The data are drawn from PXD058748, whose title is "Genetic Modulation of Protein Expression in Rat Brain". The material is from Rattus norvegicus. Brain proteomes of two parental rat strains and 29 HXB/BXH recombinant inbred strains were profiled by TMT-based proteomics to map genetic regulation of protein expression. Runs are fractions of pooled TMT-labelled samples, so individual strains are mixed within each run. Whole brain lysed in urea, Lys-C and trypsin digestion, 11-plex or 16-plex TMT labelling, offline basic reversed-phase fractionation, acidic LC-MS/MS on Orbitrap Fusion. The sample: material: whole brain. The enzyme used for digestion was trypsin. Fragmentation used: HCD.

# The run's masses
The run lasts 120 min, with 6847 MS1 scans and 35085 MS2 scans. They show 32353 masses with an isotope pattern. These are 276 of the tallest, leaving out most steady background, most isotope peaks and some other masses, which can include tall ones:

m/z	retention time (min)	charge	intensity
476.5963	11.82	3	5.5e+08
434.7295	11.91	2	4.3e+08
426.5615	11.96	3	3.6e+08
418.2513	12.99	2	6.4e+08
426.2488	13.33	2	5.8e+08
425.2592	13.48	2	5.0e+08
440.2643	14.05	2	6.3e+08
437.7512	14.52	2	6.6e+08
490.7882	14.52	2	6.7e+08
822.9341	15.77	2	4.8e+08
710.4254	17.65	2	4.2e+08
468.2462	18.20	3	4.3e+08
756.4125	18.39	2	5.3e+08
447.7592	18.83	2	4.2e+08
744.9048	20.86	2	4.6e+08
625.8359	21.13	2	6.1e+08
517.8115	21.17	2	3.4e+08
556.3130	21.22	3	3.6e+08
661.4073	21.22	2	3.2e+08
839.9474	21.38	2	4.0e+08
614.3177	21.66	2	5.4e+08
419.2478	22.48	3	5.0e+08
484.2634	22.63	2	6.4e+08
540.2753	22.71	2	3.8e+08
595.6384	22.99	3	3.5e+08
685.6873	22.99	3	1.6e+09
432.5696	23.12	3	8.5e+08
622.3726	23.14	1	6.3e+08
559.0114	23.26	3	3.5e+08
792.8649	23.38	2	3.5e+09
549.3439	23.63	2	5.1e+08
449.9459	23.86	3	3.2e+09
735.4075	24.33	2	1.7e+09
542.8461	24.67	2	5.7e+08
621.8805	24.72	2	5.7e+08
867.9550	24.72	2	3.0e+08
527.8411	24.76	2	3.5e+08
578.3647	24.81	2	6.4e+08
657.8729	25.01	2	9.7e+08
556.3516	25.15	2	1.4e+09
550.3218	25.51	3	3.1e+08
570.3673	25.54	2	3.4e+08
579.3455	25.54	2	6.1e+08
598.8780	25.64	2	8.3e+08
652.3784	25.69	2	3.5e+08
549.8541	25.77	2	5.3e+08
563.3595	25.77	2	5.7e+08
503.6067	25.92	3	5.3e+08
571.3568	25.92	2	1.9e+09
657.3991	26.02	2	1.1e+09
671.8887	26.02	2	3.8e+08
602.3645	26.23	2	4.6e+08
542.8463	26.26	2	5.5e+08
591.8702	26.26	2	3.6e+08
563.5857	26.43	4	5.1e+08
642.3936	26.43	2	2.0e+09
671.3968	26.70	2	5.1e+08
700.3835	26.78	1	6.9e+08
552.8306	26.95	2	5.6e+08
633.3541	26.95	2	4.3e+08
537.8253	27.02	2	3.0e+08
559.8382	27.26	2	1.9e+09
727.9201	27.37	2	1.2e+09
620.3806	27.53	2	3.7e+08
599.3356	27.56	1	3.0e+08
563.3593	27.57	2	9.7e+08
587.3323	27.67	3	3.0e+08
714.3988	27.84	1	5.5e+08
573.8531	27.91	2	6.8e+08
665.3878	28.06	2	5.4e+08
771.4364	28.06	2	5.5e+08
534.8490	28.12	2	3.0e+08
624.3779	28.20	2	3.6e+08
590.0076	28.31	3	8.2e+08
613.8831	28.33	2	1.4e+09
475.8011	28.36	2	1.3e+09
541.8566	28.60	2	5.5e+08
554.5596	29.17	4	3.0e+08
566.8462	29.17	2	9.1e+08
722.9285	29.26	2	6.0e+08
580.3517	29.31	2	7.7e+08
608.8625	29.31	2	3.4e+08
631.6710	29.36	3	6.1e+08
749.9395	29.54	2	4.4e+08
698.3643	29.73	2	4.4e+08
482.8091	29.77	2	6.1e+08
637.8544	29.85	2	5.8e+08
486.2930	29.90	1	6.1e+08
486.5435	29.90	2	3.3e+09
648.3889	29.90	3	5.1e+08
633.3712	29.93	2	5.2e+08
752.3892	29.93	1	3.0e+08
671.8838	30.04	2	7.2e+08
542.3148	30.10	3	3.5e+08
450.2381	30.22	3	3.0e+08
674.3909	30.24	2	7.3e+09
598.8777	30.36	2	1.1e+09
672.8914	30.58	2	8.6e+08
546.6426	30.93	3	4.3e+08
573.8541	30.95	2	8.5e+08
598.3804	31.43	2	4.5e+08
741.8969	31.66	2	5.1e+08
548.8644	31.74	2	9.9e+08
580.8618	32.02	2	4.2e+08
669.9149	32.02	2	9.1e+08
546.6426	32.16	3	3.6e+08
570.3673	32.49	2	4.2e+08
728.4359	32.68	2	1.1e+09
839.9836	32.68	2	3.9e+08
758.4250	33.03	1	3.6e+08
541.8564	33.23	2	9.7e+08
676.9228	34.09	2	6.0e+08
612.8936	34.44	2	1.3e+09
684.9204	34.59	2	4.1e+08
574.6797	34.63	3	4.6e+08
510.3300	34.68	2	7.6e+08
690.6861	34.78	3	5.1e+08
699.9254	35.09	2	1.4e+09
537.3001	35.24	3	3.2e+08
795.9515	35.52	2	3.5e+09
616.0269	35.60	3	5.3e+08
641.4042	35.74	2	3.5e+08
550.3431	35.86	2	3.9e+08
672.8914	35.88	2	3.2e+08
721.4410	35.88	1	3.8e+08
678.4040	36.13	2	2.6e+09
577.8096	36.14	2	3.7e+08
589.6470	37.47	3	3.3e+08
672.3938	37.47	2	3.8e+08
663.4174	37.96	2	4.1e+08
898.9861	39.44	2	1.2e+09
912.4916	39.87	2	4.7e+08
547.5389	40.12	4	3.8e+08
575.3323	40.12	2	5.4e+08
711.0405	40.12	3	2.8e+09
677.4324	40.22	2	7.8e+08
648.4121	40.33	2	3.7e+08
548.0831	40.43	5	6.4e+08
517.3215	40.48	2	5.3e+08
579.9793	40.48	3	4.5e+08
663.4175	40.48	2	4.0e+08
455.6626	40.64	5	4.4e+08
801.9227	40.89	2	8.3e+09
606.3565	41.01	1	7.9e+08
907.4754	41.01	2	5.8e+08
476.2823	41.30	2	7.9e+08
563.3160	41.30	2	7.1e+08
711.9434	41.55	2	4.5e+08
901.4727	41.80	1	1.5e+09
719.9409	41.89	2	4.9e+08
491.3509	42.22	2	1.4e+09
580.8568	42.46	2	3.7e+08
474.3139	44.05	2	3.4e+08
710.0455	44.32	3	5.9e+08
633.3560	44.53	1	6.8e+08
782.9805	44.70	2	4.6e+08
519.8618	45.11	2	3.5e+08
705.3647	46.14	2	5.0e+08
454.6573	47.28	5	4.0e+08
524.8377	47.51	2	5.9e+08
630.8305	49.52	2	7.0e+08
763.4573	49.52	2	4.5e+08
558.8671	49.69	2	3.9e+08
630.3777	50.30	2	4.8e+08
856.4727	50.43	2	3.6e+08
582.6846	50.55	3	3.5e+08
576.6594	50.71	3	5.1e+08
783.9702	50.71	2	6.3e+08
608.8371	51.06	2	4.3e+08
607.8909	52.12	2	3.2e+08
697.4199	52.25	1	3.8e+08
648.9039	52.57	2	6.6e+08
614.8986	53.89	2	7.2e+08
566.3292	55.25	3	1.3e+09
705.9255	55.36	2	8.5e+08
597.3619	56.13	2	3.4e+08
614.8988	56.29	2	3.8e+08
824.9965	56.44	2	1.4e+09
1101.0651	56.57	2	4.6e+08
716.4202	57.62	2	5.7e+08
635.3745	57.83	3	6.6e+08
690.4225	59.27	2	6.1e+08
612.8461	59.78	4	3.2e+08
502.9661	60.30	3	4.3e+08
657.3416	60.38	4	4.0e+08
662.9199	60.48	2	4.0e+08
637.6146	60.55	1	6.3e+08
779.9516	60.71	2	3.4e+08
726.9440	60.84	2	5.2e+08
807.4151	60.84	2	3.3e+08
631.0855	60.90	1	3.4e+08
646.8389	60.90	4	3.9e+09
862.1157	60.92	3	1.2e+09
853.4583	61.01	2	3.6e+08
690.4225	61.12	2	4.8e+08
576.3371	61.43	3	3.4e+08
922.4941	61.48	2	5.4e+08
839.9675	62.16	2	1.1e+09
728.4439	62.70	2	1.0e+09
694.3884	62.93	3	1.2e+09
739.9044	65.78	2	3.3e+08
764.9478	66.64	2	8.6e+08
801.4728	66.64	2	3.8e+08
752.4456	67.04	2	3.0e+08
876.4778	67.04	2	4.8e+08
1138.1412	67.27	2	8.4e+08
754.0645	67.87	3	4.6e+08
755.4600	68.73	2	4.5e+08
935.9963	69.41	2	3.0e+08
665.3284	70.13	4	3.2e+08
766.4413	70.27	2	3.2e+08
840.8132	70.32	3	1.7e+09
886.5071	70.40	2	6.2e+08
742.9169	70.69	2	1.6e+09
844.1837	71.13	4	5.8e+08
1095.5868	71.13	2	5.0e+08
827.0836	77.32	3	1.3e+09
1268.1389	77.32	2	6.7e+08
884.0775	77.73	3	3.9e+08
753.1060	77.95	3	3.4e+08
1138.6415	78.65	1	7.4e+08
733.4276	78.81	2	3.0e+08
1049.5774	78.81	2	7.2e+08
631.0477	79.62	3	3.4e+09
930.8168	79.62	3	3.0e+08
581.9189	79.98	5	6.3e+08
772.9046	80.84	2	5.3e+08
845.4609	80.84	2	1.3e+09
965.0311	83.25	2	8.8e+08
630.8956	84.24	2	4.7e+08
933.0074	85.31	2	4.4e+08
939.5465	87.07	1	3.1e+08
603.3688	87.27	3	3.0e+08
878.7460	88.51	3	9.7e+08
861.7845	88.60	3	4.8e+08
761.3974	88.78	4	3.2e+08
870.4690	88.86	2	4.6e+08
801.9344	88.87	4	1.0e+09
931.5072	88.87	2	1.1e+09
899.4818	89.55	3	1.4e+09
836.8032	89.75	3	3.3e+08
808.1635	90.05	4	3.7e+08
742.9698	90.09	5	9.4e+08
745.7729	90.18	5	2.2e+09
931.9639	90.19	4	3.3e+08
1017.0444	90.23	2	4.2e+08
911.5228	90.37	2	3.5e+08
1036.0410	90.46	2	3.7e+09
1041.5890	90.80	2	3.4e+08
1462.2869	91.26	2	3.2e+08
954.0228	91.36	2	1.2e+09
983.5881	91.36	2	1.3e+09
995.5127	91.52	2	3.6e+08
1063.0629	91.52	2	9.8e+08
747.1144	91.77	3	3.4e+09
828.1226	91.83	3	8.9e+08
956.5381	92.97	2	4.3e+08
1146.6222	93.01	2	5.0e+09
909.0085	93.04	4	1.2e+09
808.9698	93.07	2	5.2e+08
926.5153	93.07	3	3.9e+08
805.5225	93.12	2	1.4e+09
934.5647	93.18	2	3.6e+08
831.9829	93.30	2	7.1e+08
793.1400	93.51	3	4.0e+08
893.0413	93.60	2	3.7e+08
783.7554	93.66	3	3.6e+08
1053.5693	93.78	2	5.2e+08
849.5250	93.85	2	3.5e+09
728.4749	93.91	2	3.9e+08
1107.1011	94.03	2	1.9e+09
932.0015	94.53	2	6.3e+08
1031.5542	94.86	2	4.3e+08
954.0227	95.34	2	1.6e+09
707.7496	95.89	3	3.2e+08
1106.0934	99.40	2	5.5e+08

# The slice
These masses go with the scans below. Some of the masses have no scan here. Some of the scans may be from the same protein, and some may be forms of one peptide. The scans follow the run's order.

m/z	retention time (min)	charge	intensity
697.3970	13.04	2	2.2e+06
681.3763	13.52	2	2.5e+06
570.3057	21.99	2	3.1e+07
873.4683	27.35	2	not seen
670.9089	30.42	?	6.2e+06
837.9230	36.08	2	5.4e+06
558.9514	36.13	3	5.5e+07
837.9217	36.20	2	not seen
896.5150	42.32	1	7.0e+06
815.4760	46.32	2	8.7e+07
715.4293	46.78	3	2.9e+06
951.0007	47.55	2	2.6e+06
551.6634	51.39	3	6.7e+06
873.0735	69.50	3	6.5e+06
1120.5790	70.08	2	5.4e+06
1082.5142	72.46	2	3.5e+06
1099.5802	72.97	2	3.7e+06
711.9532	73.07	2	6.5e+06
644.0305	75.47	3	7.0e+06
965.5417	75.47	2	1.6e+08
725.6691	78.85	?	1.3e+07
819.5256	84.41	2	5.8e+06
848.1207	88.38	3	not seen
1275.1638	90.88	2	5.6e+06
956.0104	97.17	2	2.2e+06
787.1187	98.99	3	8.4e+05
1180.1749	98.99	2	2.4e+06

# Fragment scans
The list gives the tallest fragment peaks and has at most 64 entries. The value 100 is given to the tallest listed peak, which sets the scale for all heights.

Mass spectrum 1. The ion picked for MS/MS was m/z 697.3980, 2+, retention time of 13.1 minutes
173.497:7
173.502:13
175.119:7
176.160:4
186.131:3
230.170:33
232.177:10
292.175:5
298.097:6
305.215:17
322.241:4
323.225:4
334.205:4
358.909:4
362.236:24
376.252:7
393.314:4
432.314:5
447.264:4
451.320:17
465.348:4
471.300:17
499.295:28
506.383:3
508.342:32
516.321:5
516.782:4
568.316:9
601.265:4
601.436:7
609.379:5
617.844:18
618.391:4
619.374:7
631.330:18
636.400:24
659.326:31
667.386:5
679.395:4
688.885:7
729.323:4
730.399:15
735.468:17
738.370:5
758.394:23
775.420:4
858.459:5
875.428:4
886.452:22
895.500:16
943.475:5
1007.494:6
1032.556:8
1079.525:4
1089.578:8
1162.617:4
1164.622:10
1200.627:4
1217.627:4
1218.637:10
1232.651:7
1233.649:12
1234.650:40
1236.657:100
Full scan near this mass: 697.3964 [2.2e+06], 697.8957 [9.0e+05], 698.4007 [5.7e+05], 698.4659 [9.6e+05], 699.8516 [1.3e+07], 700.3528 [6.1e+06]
Fragment matches:
451.320: y1+ +K[+304.2071]
508.342: y2+ +G
636.400: y3+ +Q
735.468: y4+ +V
895.500: y5+ +C[+57.0215]
1032.556: y6+ +H
516.782: y6++
362.236: b1+ +[+304.2071]-G
499.295: b2+ +H
659.326: b3+ +C[+57.0215]
758.394: b4+ +V
886.452: b5+ +Q
943.475: b6+ +G
618.391: y3-H2O+
619.374: y3-NH3+
471.300: a2+
631.330: a3+
730.399: a4+
858.459: a5+
688.885: prec-NH3++
305.215: intact tag
Best candidate: [+304.2071]-GHC[+57.0215]VQGK[+304.2071] - 99%

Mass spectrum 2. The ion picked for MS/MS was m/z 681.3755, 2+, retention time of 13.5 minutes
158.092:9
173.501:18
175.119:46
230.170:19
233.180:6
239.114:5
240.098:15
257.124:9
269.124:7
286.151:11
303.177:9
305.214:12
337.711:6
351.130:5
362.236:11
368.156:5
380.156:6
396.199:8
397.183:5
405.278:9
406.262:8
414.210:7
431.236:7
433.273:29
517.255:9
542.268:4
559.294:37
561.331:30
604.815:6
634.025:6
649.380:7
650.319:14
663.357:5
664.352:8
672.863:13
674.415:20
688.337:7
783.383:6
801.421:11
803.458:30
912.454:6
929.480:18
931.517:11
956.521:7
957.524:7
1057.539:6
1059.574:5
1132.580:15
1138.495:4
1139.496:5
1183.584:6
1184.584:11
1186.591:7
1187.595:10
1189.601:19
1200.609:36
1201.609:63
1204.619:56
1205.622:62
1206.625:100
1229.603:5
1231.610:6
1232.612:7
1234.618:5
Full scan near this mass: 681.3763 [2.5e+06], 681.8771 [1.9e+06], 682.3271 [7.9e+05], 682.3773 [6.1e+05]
Fragment matches:
175.119: y1+ +R
303.177: y2+ +Q
431.236: y3+ +Q
559.294: y4+ +Q
688.337: y5+ +E
801.421: y6+ +L
929.480: y7+ +Q
433.273: b1+ +[+304.2071]-Q
561.331: b2+ +Q
674.415: b3+ +L
803.458: b4+ +E
931.517: b5+ +Q
1059.574: b6+ +Q
158.092: y1-NH3+
286.151: y2-NH3+
414.210: y3-NH3+
542.268: y4-NH3+
912.454: y7-NH3+
405.278: a1+
672.863: prec-NH3++
305.214: intact tag
Best candidate: [+304.2071]-QQLEQQQR - 99%

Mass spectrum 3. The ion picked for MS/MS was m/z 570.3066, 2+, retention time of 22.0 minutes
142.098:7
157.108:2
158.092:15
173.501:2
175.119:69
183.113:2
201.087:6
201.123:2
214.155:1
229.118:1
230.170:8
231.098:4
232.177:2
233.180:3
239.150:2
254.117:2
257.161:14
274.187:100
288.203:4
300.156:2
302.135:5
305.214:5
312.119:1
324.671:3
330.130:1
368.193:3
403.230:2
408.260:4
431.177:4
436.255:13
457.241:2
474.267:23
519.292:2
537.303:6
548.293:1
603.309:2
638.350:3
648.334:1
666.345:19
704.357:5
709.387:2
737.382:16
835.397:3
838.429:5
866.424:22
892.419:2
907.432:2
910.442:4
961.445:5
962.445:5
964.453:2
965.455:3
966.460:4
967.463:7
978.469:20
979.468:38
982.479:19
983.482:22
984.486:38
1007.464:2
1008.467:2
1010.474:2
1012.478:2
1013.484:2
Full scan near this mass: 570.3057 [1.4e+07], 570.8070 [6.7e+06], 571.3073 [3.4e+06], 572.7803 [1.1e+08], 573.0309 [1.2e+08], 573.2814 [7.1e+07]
Fragment matches:
175.119: y1+ +R
274.187: y2+ +V
403.230: y3+ +E
474.267: y4+ +A
603.309: y5+ +E
704.357: y6+ +T
436.255: b1+ +[+304.2071]-M
537.303: b2+ +T
666.345: b3+ +E
737.382: b4+ +A
866.424: b5+ +E
157.108: y1-H2O+
158.092: y1-NH3+
257.161: y2-NH3+
457.241: y4-NH3+
519.292: b2-H2O+
648.334: b3-H2O+
408.260: a1+
638.350: a3+
709.387: a4+
838.429: a5+
201.087: int EA
201.123: int EV-CO
229.118: int EV
231.098: int TE
300.156: int AEV
302.135: int TEA
312.119: int EAE-H2O
330.130: int EAE
431.177: int TEAE
305.214: intact tag
Best candidate: [+304.2071]-MTEAEVR - 99%

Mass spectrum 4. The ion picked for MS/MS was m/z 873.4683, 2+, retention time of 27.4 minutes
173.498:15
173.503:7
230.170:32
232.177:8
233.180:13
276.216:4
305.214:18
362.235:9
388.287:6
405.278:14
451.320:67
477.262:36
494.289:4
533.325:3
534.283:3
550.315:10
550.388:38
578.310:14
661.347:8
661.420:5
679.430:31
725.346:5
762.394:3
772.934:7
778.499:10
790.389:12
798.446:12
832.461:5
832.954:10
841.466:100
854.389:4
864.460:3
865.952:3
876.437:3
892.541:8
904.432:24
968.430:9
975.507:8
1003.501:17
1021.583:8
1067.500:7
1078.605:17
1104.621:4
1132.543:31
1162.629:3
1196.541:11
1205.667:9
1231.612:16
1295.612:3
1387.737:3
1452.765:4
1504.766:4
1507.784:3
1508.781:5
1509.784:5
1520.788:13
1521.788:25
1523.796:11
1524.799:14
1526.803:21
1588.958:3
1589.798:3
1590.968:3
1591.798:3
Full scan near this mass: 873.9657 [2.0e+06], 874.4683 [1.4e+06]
Fragment matches:
451.320: y1+ +K[+304.2071]
550.388: y2+ +V
679.430: y3+ +E
778.499: y4+ +V
892.541: y5+ +N
1021.583: y6+ +E
362.235: b1+ +[+304.2071]-G
477.262: b2+ +D
578.310: b3+ +T
725.346: b4+ +M[+15.9949]
854.389: b5+ +E
968.430: b6+ +N
1067.500: b7+ +V
1196.541: b8+ +E
1295.612: b9+ +V
661.420: y3-H2O+
1104.621: y7-CH4SO+
1205.667: y8-CH4SO+
661.347: b4-CH4SO+
790.389: b5-CH4SO+
904.432: b6-CH4SO+
1003.501: b7-CH4SO+
1132.543: b8-CH4SO+
1231.612: b9-CH4SO+
550.315: a3+
841.466: prec-CH4SO++
864.460: prec-H2O++
305.214: intact tag
Best candidate: [+304.2071]-GDTM[+15.9949]ENVEVK[+304.2071] - 99%

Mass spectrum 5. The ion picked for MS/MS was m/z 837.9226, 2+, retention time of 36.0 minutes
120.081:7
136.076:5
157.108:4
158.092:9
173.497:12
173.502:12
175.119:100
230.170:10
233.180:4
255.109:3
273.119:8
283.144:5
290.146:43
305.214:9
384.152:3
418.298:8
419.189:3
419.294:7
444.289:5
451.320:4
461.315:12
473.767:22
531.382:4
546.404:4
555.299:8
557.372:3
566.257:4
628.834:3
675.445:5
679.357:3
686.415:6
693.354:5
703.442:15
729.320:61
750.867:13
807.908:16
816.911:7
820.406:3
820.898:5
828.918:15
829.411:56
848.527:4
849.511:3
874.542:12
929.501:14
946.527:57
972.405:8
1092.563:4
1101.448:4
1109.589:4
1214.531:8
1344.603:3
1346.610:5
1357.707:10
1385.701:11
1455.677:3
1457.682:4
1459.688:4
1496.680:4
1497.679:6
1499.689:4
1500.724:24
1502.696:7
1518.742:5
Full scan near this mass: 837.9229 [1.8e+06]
Fragment matches:
175.119: y1+ +R
290.146: y2+ +D
419.189: y3+ +E
566.257: y4+ +F
729.320: y5+ +Y
972.405: y7+ +QD
1101.448: y8+ +E
1214.531: y9+ +I
461.315: b1+ +[+304.2071]-R
703.442: b3+ +IE
946.527: b5+ +QD
473.767: b5++
1109.589: b6+ +Y
555.299: b6++
628.834: b7++ +F
1385.701: b8+ +E
693.354: b8++
1500.724: b9+ +D
750.867: b9++
157.108: y1-H2O+
158.092: y1-NH3+
273.119: y2-NH3+
557.372: b2-NH3+
686.415: b3-NH3+
929.501: b5-NH3+
1092.563: b6-NH3+
546.404: a2+
675.445: a3+
1357.707: a8+
828.918: prec-H2O++
829.411: prec-NH3++
120.081: F immonium
136.076: Y immonium
305.214: intact tag
Best candidate: [+304.2071]-RIEQDYFEDR - 99%

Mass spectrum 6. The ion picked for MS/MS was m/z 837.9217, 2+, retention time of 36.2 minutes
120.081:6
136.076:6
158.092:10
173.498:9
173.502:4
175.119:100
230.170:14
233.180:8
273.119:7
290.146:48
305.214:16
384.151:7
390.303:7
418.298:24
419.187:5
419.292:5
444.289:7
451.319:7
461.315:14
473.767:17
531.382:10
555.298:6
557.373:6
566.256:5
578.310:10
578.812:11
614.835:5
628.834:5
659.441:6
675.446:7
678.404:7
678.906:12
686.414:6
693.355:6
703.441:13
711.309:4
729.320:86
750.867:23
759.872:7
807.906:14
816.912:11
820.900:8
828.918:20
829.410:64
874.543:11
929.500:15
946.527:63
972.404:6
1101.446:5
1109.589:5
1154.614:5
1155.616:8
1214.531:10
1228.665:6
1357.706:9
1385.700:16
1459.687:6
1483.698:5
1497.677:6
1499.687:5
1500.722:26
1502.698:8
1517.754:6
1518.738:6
The same precursor as scan 5 and at about the same time. Shared peaks include that scan's y1+, y2+, y3+, y4+, y5+, y7+, y8+ and y9+.
Fragment matches:
175.119: y1+ +R
290.146: y2+ +D
419.187: y3+ +E
566.256: y4+ +F
729.320: y5+ +Y
972.404: y7+ +QD
1101.446: y8+ +E
1214.531: y9+ +I
461.315: b1+ +[+304.2071]-R
703.441: b3+ +IE
946.527: b5+ +QD
473.767: b5++
1109.589: b6+ +Y
555.298: b6++
628.834: b7++ +F
1385.700: b8+ +E
693.355: b8++
1500.722: b9+ +D
750.867: b9++
158.092: y1-NH3+
273.119: y2-NH3+
711.309: y5-H2O+
557.373: b2-NH3+
686.414: b3-NH3+
929.500: b5-NH3+
1483.698: b9-NH3+
675.446: a3+
1357.706: a8+
828.918: prec-H2O++
829.410: prec-NH3++
120.081: F immonium
136.076: Y immonium
305.214: intact tag
Best candidate: [+304.2071]-RIEQDYFEDR - 99%

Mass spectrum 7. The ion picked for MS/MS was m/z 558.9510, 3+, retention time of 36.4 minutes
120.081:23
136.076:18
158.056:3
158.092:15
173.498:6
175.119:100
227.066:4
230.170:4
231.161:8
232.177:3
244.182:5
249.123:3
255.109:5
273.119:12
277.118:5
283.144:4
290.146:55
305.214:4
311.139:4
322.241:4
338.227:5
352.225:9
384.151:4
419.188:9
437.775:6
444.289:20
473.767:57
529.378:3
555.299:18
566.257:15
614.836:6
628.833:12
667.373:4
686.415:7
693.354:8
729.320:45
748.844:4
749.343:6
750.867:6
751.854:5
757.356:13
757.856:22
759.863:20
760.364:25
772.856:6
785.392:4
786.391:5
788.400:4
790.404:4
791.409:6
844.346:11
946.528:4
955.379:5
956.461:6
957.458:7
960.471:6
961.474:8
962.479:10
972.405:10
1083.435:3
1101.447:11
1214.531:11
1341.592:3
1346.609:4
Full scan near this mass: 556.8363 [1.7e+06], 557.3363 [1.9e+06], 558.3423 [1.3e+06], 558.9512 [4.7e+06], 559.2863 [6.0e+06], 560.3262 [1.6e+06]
Same neutral mass as scan 5, at another charge and at about the same time. Recurring here: scan 5's y1+, y2+, y3+, y4+, y5+, y7+, y8+ and y9+.
Fragment matches:
175.119: y1+ +R
290.146: y2+ +D
419.188: y3+ +E
566.257: y4+ +F
729.320: y5+ +Y
844.346: y6+ +D
972.405: y7+ +Q
1101.447: y8+ +E
1214.531: y9+ +I
231.161: b1++ +[+304.2071]-R
352.225: b3++ +IE
946.528: b5+ +QD
473.767: b5++
555.299: b6++ +Y
628.833: b7++ +F
693.354: b8++ +E
750.867: b9++ +D
158.092: y1-NH3+
273.119: y2-NH3+
955.379: y7-NH3+
1083.435: y8-H2O+
686.415: b3-NH3+
249.123: int FE-CO
277.118: int FE
283.144: int YF-CO
311.139: int YF
120.081: F immonium
136.076: Y immonium
305.214: intact tag
Best candidate: [+304.2071]-RIEQDYFEDR - 99%

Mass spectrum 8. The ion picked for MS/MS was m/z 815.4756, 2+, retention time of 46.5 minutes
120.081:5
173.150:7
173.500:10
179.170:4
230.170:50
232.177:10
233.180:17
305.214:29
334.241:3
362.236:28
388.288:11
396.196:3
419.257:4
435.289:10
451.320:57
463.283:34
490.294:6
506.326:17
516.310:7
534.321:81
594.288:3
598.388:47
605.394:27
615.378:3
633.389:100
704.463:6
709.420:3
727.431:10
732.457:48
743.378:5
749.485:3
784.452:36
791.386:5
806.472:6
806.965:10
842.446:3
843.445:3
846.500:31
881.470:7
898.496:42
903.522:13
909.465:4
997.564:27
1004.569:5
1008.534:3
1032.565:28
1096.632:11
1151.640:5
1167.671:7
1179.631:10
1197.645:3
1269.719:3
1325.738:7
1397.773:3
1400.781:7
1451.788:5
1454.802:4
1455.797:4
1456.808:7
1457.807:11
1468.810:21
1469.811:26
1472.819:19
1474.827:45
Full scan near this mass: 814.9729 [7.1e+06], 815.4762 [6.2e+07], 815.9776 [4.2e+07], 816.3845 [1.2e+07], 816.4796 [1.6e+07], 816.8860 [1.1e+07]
Fragment matches:
451.320: y1+ +K[+304.2071]
598.388: y2+ +F
727.431: y3+ +E
784.452: y4+ +G
898.496: y5+ +N
997.564: y6+ +V
1096.632: y7+ +V
1167.671: y8+ +A
362.236: b1+ +[+304.2071]-G
463.283: b2+ +T
534.321: b3+ +A
633.389: b4+ +V
732.457: b5+ +V
846.500: b6+ +N
903.522: b7+ +G
1032.565: b8+ +E
1179.631: b9+ +F
709.420: y3-H2O+
881.470: y5-NH3+
516.310: b3-H2O+
615.378: b4-H2O+
334.241: a1+
435.289: a2+
506.326: a3+
605.394: a4+
704.463: a5+
1004.569: a8+
1151.640: a9+
806.472: prec-H2O++
806.965: prec-NH3++
120.081: F immonium
305.214: intact tag
Best candidate: [+304.2071]-GTAVVNGEFK[+304.2071] - 99%

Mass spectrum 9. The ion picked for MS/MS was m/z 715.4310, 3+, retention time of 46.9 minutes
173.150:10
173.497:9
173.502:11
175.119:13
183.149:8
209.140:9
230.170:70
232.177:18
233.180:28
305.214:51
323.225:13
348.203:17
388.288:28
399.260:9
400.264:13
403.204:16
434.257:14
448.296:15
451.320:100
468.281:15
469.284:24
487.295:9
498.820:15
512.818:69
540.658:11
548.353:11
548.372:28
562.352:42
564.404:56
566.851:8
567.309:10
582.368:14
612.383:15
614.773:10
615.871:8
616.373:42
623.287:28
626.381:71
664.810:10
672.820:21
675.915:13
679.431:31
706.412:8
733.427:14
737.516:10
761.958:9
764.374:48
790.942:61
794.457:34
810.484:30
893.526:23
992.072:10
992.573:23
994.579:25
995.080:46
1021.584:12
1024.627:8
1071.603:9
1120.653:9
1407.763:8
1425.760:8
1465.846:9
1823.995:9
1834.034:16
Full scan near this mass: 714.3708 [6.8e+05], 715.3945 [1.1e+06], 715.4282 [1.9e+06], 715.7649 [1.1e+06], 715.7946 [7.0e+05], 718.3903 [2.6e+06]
Fragment matches:
451.320: y1+ +K[+304.2071]
564.404: y2+ +I
679.431: y3+ +D
794.457: y4+ +D
893.526: y5+ +V
1021.584: y6+ +Q
1120.653: y7+ +V
1407.763: y10+ +GTE
737.516: b1+ +[+304.2071]-K[+304.2071]
448.296: b3++ +GT
1024.627: b4+ +E
512.818: b4++
562.352: b5++ +V
626.381: b6++ +Q
675.915: b7++ +V
1465.846: b8+ +D
733.427: b8++
790.942: b9++ +D
305.214: intact tag
Best candidate: [+304.2071]-K[+304.2071]GTEVQVDDIK[+304.2071] - 99%

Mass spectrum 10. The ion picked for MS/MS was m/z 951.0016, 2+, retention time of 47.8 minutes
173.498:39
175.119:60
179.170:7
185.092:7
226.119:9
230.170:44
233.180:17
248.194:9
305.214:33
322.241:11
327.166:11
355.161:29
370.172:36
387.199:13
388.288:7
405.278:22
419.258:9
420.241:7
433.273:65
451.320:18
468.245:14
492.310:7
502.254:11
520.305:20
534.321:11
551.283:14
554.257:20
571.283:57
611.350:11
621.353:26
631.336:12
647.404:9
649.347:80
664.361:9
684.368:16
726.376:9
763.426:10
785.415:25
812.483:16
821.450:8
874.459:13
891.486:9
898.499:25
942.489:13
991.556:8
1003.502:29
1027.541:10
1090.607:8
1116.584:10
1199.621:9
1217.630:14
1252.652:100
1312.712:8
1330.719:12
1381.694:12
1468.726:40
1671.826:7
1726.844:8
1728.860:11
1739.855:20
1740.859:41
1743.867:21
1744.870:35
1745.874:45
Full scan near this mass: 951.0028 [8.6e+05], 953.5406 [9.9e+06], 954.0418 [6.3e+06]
Fragment matches:
175.119: y1+ +R
387.199: y3+ +PD
571.283: y5+ +PS
684.368: y6+ +L
785.415: y7+ +T
898.499: y8+ +I
1027.541: y9+ +E
1252.652: y11+ +PQ
1381.694: y12+ +E
1468.726: y13+ +S
433.273: b1+ +[+304.2071]-Q
520.305: b2+ +S
649.347: b3+ +E
874.459: b5+ +PQ
1003.502: b6+ +E
1116.584: b7+ +I
1217.630: b8+ +T
1330.719: b9+ +L
370.172: y3-NH3+
554.257: y5-NH3+
631.336: b3-H2O+
1199.621: b8-H2O+
1312.712: b9-H2O+
405.278: a1+
492.310: a2+
621.353: a3+
942.489: prec-NH3++
185.092: int PS
226.119: int PQ
355.161: int EPQ
468.245: int PQEI
305.214: intact tag
Best candidate: [+304.2071]-QSEPQEITLPSPDR - 99%
Likely co-fragmented peptide: [+304.2071]-NSGTVGAVALDC[+57.0215]K[+304.2071]/2 at m/z 950.53, with y1+ 451.320, y2+ 611.350, b4+ 664.361, y3+ 726.376, b5+ 763.426, b7+ 891.486

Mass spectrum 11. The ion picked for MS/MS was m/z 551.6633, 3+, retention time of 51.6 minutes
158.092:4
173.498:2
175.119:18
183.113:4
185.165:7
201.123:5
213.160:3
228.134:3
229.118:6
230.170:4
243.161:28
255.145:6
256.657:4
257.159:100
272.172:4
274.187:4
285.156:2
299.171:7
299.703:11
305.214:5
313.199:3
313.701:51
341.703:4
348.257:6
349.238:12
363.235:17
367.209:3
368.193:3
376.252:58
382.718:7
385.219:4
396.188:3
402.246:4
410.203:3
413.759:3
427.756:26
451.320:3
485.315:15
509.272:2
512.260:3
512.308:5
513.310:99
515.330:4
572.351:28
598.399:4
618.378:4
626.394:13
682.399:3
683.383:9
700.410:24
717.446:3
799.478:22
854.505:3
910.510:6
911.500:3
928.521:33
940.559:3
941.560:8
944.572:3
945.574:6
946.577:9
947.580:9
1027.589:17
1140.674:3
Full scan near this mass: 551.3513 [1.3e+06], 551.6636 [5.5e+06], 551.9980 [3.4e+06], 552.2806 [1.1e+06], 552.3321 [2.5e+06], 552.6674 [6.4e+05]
Fragment matches:
175.119: y1+ +R
274.187: y2+ +V
402.246: y3+ +Q
515.330: y4+ +L
572.351: y5+ +G
700.410: y6+ +Q
799.478: y7+ +V
928.521: y8+ +E
1027.589: y9+ +V
1140.674: y10+ +L
376.252: b1+ +[+304.2071]-A
513.310: b2+ +H
257.159: b2++
626.394: b3+ +L
313.701: b3++
363.235: b4++ +V
854.505: b5+ +E
427.756: b5++
158.092: y1-NH3+
385.219: y3-NH3+
683.383: y6-NH3+
910.510: y8-H2O+
911.500: y8-NH3+
348.257: a1+
485.315: a2+
598.399: a3+
185.165: int LV-CO
201.123: int VE-CO
213.160: int LV
228.134: int VQ
229.118: int VE
285.156: int VQG
299.171: int QGL
305.214: intact tag
Best candidate: [+304.2071]-AHLVEVQGLQVR - 99%

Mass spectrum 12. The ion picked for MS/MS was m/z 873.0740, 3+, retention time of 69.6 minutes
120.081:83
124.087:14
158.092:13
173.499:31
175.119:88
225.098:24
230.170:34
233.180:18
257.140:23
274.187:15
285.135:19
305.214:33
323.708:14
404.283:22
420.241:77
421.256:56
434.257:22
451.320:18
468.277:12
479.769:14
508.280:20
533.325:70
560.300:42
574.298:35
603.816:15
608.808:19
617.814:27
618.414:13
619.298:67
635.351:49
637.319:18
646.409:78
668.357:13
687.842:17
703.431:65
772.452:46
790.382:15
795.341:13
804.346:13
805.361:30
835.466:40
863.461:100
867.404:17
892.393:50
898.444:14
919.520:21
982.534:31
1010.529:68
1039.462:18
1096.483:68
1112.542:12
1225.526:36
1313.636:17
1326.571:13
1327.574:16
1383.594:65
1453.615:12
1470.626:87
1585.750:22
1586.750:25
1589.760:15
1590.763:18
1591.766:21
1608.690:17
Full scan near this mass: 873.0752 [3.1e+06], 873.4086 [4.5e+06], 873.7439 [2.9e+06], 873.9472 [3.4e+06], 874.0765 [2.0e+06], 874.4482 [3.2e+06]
Fragment matches:
175.119: y1+ +R
274.187: y2+ +V
619.298: y5+ +GC[+57.0215]Q
805.361: y7+ +GE
892.393: y8+ +S
1039.462: y9+ +F
1096.483: y10+ +G
1225.526: y11+ +E
1326.571: y12+ +T
1383.594: y13+ +G
1470.626: y14+ +S
804.346: y15++ +H
420.241: b1+ +[+304.2071]-D
533.325: b2+ +L
646.409: b3+ +L
703.431: b4+ +G
863.461: b5+ +C[+57.0215]
1010.529: b6+ +F
574.298: b7++ +H
617.814: b8++ +S
158.092: y1-NH3+
795.341: y15-H2O++
608.808: b8-H2O++
637.319: b9-H2O++
687.842: b10-H2O++
618.414: a3+
835.466: a5+
982.534: a6+
867.404: prec-NH3+++
225.098: int HS
257.140: int FH-CO
285.135: int FH
120.081: F immonium
305.214: intact tag
1327.574: y12+ iso1
Best candidate: [+304.2071]-DLLGC[+57.0215]FHSGTEGFSGEGC[+57.0215]QVR - 99%
Likely co-fragmented peptide: [+304.2071]-EYATEVDVDFVR/2 at m/z 873.95, with y3+ 421.256, y5+ 635.351, b3+ 668.357, b5+ 898.444, b7+ 1112.542, y11+ 1313.636

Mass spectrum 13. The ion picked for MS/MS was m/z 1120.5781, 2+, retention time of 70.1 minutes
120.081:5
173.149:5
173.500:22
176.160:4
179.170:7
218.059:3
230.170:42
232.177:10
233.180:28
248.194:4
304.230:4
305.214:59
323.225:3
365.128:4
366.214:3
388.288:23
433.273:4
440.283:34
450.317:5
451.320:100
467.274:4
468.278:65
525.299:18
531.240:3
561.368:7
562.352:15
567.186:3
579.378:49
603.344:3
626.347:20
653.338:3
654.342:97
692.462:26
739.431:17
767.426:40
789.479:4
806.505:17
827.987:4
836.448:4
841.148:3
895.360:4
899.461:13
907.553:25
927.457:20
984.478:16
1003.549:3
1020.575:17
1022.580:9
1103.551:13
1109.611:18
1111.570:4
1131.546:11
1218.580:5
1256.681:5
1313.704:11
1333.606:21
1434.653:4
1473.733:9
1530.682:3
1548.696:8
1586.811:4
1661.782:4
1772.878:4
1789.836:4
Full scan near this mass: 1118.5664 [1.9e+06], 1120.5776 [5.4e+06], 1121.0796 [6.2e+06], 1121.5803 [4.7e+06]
Fragment matches:
451.320: y1+ +K[+304.2071]
579.378: y2+ +Q
692.462: y3+ +L
806.505: y4+ +N
907.553: y5+ +T
1022.580: y6+ +D
1109.611: y7+ +S
1256.681: y8+ +F
1313.704: y9+ +G
1473.733: y10+ +C[+57.0215]
1586.811: y11+ +I
1772.878: y13+ +GE
468.278: b1+ +[+304.2071]-Y
525.299: b2+ +G
654.342: b3+ +E
767.426: b4+ +I
927.457: b5+ +C[+57.0215]
984.478: b6+ +G
1131.546: b7+ +F
1218.580: b8+ +S
1333.606: b9+ +D
1434.653: b10+ +T
1548.696: b11+ +N
1661.782: b12+ +L
1789.836: b13+ +Q
561.368: y2-H2O+
562.352: y2-NH3+
789.479: y4-NH3+
1530.682: b11-H2O+
440.283: a1+
626.347: a3+
739.431: a4+
899.461: a5+
1103.551: a7+
1111.570: prec-H2O++
218.059: int C[+57.0215]G
365.128: int C[+57.0215]GF
120.081: F immonium
305.214: intact tag
Best candidate: [+304.2071]-YGEIC[+57.0215]GFSDTNLQK[+304.2071] - 99%

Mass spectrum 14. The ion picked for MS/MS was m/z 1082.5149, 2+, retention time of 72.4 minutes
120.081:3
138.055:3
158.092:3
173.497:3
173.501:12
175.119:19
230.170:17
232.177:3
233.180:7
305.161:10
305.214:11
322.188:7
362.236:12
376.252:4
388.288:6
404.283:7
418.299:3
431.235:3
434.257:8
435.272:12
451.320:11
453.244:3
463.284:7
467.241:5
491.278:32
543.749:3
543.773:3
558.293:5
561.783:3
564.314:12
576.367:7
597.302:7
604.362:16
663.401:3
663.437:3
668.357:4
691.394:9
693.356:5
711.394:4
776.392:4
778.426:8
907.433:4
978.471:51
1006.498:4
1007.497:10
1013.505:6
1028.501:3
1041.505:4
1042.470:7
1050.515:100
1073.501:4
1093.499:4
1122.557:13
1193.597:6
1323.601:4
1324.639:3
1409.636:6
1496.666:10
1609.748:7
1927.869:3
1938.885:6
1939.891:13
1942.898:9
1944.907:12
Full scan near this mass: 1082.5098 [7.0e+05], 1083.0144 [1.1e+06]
Fragment matches:
175.119: y1+ +R
322.188: y2+ +F
435.272: y3+ +I
564.314: y4+ +E
693.356: y5+ +E
1042.470: y8+ +AMM[+15.9949]
362.236: b1+ +[+304.2071]-G
491.278: b2+ +E
604.362: b3+ +I
691.394: b4+ +S
778.426: b5+ +S
1122.557: b8+ +TQD
1193.597: b9+ +A
1324.639: b10+ +M
158.092: y1-NH3+
305.161: y2-NH3+
776.392: y6-CH4SO+
907.433: y7-CH4SO+
978.471: y8-CH4SO+
1093.499: y9-CH4SO+
1409.636: y12-CH4SO+
1496.666: y13-CH4SO+
1609.748: y14-CH4SO+
463.284: a2+
576.367: a3+
663.401: a4+
1050.515: prec-CH4SO++
1073.501: prec-H2O++
120.081: F immonium
305.214: intact tag
Best candidate: [+304.2071]-GEISSTQDAMM[+15.9949]EEIFR - 90% / [+304.2071]-GEISSTQDAM[+15.9949]MEEIFR - 10%
The fragments leave the site open.

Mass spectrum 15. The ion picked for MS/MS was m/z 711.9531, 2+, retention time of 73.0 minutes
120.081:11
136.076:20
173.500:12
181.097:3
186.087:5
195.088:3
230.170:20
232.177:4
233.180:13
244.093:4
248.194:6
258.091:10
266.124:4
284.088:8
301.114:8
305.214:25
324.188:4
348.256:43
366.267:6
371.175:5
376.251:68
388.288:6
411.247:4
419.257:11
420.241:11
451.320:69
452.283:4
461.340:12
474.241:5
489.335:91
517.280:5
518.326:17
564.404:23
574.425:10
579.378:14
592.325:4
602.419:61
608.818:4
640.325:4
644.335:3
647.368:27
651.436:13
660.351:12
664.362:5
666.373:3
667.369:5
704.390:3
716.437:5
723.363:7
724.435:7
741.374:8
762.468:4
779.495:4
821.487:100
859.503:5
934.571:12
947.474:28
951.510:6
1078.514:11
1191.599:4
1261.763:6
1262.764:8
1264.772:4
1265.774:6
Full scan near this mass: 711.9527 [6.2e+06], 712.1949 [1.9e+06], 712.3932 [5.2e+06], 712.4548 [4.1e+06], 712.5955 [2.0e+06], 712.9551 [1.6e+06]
Fragment matches:
451.320: y1+ +K[+304.2071]
564.404: y2+ +I
724.435: y3+ +C[+57.0215]
821.487: y4+ +P
411.247: y4++
934.571: y5+ +I
376.251: b1+ +[+304.2071]-A
489.335: b2+ +I
602.419: b3+ +I
859.503: b5+ +PC[+57.0215]
348.256: a1+
461.340: a2+
574.425: a3+
258.091: int PC[+57.0215]
371.175: int IPC[+57.0215]
305.214: intact tag
Best candidate: [+304.2071]-AIIPC[+57.0215]IK[+304.2071] - 50% / [+304.2071]-AILPC[+57.0215]IK[+304.2071] - 35% / [+304.2071]-AILPC[+57.0215]LK[+304.2071] - 10%
I/L variants: identical fragment masses.

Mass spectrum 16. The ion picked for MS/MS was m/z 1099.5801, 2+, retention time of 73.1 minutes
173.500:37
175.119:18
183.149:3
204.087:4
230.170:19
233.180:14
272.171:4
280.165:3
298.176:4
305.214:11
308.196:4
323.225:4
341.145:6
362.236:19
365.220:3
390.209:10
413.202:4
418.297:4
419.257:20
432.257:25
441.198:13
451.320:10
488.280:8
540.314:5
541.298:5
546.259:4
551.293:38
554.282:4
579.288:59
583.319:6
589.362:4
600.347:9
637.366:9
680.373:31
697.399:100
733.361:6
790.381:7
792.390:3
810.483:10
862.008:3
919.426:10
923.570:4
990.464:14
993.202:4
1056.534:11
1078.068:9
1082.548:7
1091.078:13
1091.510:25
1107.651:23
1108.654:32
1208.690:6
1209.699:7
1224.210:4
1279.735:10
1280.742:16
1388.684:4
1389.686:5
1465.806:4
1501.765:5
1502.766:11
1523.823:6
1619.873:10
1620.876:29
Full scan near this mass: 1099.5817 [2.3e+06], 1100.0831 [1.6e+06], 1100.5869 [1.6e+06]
Fragment matches:
175.119: y1+ +R
390.209: y4+ +GGT
600.347: y6+ +PL
697.399: y7+ +P
810.483: y8+ +L
923.570: y9+ +L
1107.651: y11+ +PS
1208.690: y12+ +T
1279.735: y13+ +A
1465.806: y15+ +GE
1619.873: y17+ +PG
362.236: b1+ +[+304.2071]-G
419.257: b2+ +G
579.288: b3+ +C[+57.0215]
733.361: b5+ +PG
790.381: b6+ +G
919.426: b7+ +E
990.464: b8+ +A
1091.510: b9+ +T
1388.684: b12+ +PSL
1501.765: b13+ +L
583.319: y6-NH3+
680.373: y7-NH3+
551.293: a3+
1091.078: prec-NH3++
280.165: int PSL-H2O
298.176: int PSL
308.196: int LPP
341.145: int PGGE
365.220: int PPLG
305.214: intact tag
1108.654: y11+ iso1
1209.699: y12+ iso1
1389.686: b12+ iso1
Best candidate: [+304.2071]-GGC[+57.0215]PGGEATPSLLPPLGGTR - 99%

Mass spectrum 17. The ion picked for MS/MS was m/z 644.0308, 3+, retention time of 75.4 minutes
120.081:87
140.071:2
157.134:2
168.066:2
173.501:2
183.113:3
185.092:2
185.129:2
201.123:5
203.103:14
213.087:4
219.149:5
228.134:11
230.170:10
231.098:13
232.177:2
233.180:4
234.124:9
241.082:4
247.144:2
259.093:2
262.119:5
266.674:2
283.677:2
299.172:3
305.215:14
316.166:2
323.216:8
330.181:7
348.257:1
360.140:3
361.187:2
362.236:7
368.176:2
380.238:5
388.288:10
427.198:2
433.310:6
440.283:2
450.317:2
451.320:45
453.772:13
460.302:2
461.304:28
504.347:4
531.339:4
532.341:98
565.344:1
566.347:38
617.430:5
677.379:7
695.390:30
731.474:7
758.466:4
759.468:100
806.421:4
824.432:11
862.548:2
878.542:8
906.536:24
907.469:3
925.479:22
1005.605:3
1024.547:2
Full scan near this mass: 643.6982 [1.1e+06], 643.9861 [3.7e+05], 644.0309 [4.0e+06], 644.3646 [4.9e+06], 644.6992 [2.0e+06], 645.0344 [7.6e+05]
Fragment matches:
451.320: y1+ +K[+304.2071]
566.347: y2+ +D
283.677: y2++
695.390: y3+ +E
824.432: y4+ +E
925.479: y5+ +T
1024.547: y6+ +V
362.236: b1+ +[+304.2071]-G
461.304: b2+ +V
532.341: b3+ +A
759.468: b5+ +IN
906.536: b6+ +F
1005.605: b7+ +V
677.379: y3-H2O+
806.421: y4-H2O+
907.469: y5-H2O+
433.310: a2+
504.347: a3+
731.474: a5+
878.542: a6+
157.134: int AI-CO
183.113: int VT-H2O
185.129: int AI
201.123: int VT
203.103: int TE-CO
213.087: int TE-H2O
219.149: int FV-CO
228.134: int IN
231.098: int TE
234.124: int NF-CO
241.082: int EE-H2O
247.144: int FV
259.093: int EE
262.119: int NF
299.172: int AIN
360.140: int TEE
361.187: int NFV
120.081: F immonium
305.215: intact tag
Best candidate: [+304.2071]-GVAINFVTEEDK[+304.2071] - 99%

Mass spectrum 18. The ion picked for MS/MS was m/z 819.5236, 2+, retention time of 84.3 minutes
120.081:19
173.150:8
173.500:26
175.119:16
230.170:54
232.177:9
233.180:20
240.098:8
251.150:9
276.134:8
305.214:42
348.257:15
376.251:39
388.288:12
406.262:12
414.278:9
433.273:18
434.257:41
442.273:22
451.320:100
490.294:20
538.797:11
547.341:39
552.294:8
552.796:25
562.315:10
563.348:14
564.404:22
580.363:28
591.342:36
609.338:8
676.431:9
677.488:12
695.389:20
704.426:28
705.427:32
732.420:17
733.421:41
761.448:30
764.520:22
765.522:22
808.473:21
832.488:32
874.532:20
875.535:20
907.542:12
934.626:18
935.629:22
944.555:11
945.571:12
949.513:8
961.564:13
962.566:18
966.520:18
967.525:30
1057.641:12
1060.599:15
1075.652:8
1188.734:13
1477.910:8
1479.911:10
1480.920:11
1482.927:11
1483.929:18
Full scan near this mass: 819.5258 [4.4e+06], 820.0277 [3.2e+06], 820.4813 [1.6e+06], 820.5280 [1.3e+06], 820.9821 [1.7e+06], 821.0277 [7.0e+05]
Fragment matches:
451.320: y1+ +K[+304.2071]
564.404: y2+ +I
677.488: y3+ +L
764.520: y4+ +S
934.626: y6+ +GI
376.251: b1+ +[+304.2071]-A
490.294: b2+ +N
591.342: b3+ +T
704.426: b4+ +I
761.448: b5+ +G
874.532: b6+ +I
961.564: b7+ +S
348.257: a1+
563.348: a3+
676.431: a4+
305.214: intact tag
875.535: b6+ iso1
Best candidate: [+304.2071]-ANTIGISLIK[+304.2071] - 99%
Likely co-fragmented peptide: [+304.2071]-ELWVIDEK[+304.2071]/2 at m/z 820.48, with b2+ 547.341, y2+ 580.363, y3+ 695.389, b3+ 733.421, y4+ 808.473, b4+ 832.488, y5+ 907.542, b5+ 945.571, b6+ 1060.599

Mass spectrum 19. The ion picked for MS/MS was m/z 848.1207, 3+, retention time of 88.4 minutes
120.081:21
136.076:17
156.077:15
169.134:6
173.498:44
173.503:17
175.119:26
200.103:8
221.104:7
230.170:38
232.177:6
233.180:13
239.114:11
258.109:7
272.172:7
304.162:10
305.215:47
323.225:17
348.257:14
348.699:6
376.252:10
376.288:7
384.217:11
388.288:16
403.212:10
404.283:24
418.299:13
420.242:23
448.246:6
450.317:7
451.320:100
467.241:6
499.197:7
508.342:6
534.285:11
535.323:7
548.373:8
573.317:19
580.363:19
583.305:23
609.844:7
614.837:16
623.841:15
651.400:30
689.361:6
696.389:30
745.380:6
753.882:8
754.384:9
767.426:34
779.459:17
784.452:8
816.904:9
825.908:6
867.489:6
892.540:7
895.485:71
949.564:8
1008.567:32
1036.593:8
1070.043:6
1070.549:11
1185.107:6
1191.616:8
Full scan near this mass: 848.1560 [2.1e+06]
Fragment matches:
451.320: y1+ +K[+304.2071]
580.363: y2+ +E
651.400: y3+ +A
779.459: y4+ +Q
892.540: y5+ +L
949.564: y6+ +G
1036.593: y7+ +S
420.242: b1+ +[+304.2071]-D
583.305: b2+ +Y
696.389: b3+ +L
767.426: b4+ +A
895.485: b5+ +Q
1008.567: b6+ +I
573.317: b7++ +H
623.841: b8++ +T
689.361: b9++ +M
753.882: b10++ +E
825.908: b12++ +SG
614.837: b8-H2O++
816.904: b12-H2O++
867.489: a5+
200.103: int AQ
221.104: int HT-H2O
239.114: int HT
499.197: int HTME
136.076: Y immonium
305.215: intact tag
754.384: b10++ iso1
Best candidate: [+304.2071]-DYLAQIHTMESGLQAEK[+304.2071] - 99%

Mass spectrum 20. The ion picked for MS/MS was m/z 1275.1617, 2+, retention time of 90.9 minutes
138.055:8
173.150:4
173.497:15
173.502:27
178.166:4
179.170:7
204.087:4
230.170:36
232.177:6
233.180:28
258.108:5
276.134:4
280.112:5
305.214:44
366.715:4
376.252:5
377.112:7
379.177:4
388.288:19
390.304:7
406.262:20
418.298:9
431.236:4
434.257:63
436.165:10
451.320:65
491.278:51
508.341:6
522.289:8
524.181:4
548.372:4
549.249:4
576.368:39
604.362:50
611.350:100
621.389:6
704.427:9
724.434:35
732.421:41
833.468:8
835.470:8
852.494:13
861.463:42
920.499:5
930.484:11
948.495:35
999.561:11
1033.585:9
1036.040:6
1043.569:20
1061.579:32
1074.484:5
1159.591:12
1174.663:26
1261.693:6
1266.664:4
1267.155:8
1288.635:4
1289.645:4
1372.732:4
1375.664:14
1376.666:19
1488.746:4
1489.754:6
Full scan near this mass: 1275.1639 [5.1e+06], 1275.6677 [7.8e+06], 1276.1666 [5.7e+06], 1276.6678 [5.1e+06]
Fragment matches:
451.320: y1+ +K[+304.2071]
611.350: y2+ +C[+57.0215]
724.434: y3+ +I
852.494: y4+ +Q
999.561: y5+ +F
1159.591: y6+ +C[+57.0215]
1288.635: y7+ +E
1375.664: y8+ +S
1488.746: y9+ +I
434.257: b1+ +[+304.2071]-E
491.278: b2+ +G
604.362: b3+ +I
732.421: b4+ +Q
861.463: b5+ +E
948.495: b6+ +S
1061.579: b7+ +L
1174.663: b8+ +I
1261.693: b9+ +S
835.470: y4-NH3+
930.484: b6-H2O+
1043.569: b7-H2O+
1372.732: b10-H2O+
406.262: a1+
576.368: a3+
704.427: a4+
833.468: a5+
920.499: a6+
1033.585: a7+
258.108: int QE
276.134: int FQ
377.112: int SEC[+57.0215]
436.165: int C[+57.0215]FQ
524.181: int SEC[+57.0215]F
549.249: int C[+57.0215]FQI
305.214: intact tag
1289.645: y7+ iso1
1376.666: y8+ iso1
1489.754: y9+ iso1
Best candidate: [+304.2071]-EGIQESLISEC[+57.0215]FQIC[+57.0215]K[+304.2071] - 99%

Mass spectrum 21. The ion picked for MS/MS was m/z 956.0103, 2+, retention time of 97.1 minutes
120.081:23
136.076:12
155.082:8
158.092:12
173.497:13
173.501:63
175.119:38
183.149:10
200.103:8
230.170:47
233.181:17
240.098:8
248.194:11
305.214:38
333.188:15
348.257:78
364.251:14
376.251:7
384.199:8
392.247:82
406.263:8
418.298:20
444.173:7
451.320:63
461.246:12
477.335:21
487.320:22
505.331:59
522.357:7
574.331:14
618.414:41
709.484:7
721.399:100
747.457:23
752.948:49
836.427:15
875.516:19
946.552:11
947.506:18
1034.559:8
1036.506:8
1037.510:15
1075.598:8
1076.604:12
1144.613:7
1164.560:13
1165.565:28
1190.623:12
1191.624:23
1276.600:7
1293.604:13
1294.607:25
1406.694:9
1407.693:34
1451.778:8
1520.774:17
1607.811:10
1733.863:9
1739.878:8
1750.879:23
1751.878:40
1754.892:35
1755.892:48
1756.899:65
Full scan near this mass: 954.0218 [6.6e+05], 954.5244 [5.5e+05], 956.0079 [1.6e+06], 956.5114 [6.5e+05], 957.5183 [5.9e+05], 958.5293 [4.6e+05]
Fragment matches:
175.119: y1+ +R
333.188: y3+ +AS
461.246: y4+ +Q
574.331: y5+ +L
721.399: y6+ +F
836.427: y7+ +D
1036.506: y9+ +AE
1164.560: y10+ +Q
1293.604: y11+ +E
1406.694: y12+ +I
392.247: b1+ +[+304.2071]-S
505.331: b2+ +I
618.414: b3+ +I
747.457: b4+ +E
875.516: b5+ +Q
946.552: b6+ +A
1075.598: b7+ +E
1190.623: b8+ +D
158.092: y1-NH3+
487.320: b2-H2O+
364.251: a1+
477.335: a2+
947.506: prec-NH3++
200.103: int QA
444.173: int QAED
120.081: F immonium
305.214: intact tag
Best candidate: [+304.2071]-SIIEQAEDFLQASR - 99%

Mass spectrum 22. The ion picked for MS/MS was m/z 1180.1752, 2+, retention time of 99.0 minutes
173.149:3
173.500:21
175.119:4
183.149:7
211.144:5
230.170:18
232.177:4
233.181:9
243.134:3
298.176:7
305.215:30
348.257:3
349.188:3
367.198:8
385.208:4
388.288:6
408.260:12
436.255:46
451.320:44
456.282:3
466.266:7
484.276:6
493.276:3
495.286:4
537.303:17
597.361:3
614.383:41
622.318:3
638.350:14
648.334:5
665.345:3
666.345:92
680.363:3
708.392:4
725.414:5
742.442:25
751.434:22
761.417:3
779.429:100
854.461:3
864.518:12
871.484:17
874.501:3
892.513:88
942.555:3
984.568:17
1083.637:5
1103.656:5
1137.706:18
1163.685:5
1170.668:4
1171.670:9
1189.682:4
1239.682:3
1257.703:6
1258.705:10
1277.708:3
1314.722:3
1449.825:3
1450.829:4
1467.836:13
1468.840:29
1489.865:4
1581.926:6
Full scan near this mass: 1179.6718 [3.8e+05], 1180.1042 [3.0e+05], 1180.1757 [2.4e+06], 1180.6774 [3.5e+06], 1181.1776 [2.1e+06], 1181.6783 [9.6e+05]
Fragment matches:
451.320: y1+ +K[+304.2071]
614.383: y2+ +Y
742.442: y3+ +Q
871.484: y4+ +E
984.568: y5+ +L
1083.637: y6+ +V
1170.668: y7+ +S
1257.703: y8+ +S
1467.836: y10+ +PL
436.255: b1+ +[+304.2071]-M
537.303: b2+ +T
666.345: b3+ +E
779.429: b4+ +L
892.513: b5+ +L
1189.682: b8+ +PLS
597.361: y2-NH3+
725.414: y3-NH3+
854.461: y4-NH3+
1239.682: y8-H2O+
1449.825: y10-H2O+
648.334: b3-H2O+
761.417: b4-H2O+
874.501: b5-H2O+
1258.705: b9-H2O+
408.260: a1+
638.350: a3+
751.434: a4+
864.518: a5+
1171.670: prec-NH3++
183.149: int LP-CO
211.144: int LP
243.134: int EL
298.176: int PLS
385.208: int PLSS
484.276: int PLSSV
305.215: intact tag
1450.829: y10-H2O+ iso1
Best candidate: [+304.2071]-MTELLPLSSVLEQYK[+304.2071] - 99%

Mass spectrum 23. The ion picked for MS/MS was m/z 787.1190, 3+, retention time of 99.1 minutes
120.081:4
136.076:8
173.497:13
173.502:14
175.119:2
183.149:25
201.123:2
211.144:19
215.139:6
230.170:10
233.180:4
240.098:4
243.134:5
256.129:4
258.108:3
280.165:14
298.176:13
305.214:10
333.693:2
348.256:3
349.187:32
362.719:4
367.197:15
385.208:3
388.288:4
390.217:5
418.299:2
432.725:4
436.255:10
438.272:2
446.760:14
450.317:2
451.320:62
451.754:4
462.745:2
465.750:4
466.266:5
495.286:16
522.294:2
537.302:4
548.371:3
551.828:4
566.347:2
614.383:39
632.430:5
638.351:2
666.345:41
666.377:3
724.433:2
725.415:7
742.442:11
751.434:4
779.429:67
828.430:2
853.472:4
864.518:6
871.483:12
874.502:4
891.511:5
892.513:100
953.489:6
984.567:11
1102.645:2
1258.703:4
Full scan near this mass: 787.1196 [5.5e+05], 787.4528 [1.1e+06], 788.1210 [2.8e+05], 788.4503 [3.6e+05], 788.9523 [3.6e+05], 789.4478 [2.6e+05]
Same neutral mass as scan 22, at another charge and at about the same time. Recurring here: that scan's b3+, b4+, b5+, y1+, y2+, y3+, y4+ and y5+.
Fragment matches:
451.320: y1+ +K[+304.2071]
614.383: y2+ +Y
742.442: y3+ +Q
871.483: y4+ +E
984.567: y5+ +L
436.255: b1+ +[+304.2071]-M
537.302: b2+ +T
666.345: b3+ +E
779.429: b4+ +L
892.513: b5+ +L
1102.645: b7+ +PL
724.433: y3-H2O+
725.415: y3-NH3+
853.472: y4-H2O+
874.502: b5-H2O+
1258.703: b9-H2O+
638.351: a3+
751.434: a4+
864.518: a5+
183.149: int LP-CO
201.123: int LS
211.144: int LP
215.139: int EL-CO
240.098: int EQ-H2O
243.134: int EL
258.108: int EQ
280.165: int PLS-H2O
298.176: int PLS
385.208: int PLSS
136.076: Y immonium
305.214: intact tag
Best candidate: [+304.2071]-MTELLPLSSVLEQYK[+304.2071] - 99%

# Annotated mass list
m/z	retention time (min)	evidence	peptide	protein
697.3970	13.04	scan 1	[+304.2071]-GHC[+57.0215]VQGK[+304.2071]	Tnc
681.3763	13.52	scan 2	[+304.2071]-QQLEQQQR	Tnik
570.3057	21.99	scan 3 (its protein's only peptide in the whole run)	[+304.2071]-MTEAEVR	Ppp1cb (rests on one peptide)
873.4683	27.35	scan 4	[+304.2071]-GDTM[+15.9949]ENVEVK[+304.2071]	Ppp1r9a
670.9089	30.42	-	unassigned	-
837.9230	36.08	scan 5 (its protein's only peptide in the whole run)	[+304.2071]-RIEQDYFEDR	Mtx2 (rests on one peptide)
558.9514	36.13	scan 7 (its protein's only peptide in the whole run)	[+304.2071]-RIEQDYFEDR	Mtx2 (rests on one peptide)
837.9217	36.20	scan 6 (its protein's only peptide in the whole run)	[+304.2071]-RIEQDYFEDR	Mtx2 (rests on one peptide)
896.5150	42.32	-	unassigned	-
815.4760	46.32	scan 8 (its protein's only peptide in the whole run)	[+304.2071]-GTAVVNGEFK[+304.2071]	Prdx3 (rests on one peptide)
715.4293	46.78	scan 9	[+304.2071]-K[+304.2071]GTEVQVDDIK[+304.2071]	Ruvbl2
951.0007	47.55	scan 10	[+304.2071]-QSEPQEITLPSPDR	Tnc
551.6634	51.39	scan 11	[+304.2071]-AHLVEVQGLQVR	Ppp1r9a
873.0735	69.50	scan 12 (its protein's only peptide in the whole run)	[+304.2071]-DLLGC[+57.0215]FHSGTEGFSGEGC[+57.0215]QVR	Arfgef3 (rests on one peptide)
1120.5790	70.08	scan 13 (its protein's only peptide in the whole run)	[+304.2071]-YGEIC[+57.0215]GFSDTNLQK[+304.2071]	Nlrx1 (rests on one peptide)
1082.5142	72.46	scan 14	[+304.2071]-GEISSTQDAMM[+15.9949]EEIFR (site uncertain)	Blmh
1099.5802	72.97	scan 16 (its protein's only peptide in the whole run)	[+304.2071]-GGC[+57.0215]PGGEATPSLLPPLGGTR	Btf3 (rests on one peptide)
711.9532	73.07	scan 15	[+304.2071]-AIIPC[+57.0215]IK[+304.2071] (I or L uncertain)	Eif4a2
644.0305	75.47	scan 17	[+304.2071]-GVAINFVTEEDK[+304.2071]	Eif4a2
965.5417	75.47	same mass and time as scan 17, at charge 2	[+304.2071]-GVAINFVTEEDK[+304.2071]	Eif4a2
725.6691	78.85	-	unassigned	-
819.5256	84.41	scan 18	[+304.2071]-ANTIGISLIK[+304.2071]	Gpd1
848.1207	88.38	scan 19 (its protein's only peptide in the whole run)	[+304.2071]-DYLAQIHTMESGLQAEK[+304.2071]	Rassf8 (rests on one peptide)
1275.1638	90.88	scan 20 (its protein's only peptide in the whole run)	[+304.2071]-EGIQESLISEC[+57.0215]FQIC[+57.0215]K[+304.2071]	Stxbp5l (rests on one peptide)
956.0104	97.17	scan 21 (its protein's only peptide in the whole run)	[+304.2071]-SIIEQAEDFLQASR	UPF0415 protein C7orf25 homolog (Q5M888) (rests on one peptide)
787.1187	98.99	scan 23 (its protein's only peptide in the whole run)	[+304.2071]-MTELLPLSSVLEQYK[+304.2071]	Olfm2 (rests on one peptide)
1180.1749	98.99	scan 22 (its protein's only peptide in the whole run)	[+304.2071]-MTELLPLSSVLEQYK[+304.2071]	Olfm2 (rests on one peptide)

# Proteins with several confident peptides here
- Scans 1 and 10: 2 peptides of Tenascin (Tnc, A0A8I6ARC1). These scans cover residues 447-453 and 1661-1674 of its 2202 residues.
- Scans 4 and 11: 2 peptides of Neurabin-1 (Ppp1r9a, O35867). These scans cover residues 799-810 and 848-857 of its 1095 residues.
- Scans 15 and 17: 2 peptides of Eukaryotic initiation factor 4A-II (Eif4a2, Q5RKI1). These scans cover residues 63-69 and 371-382 of its 407 residues.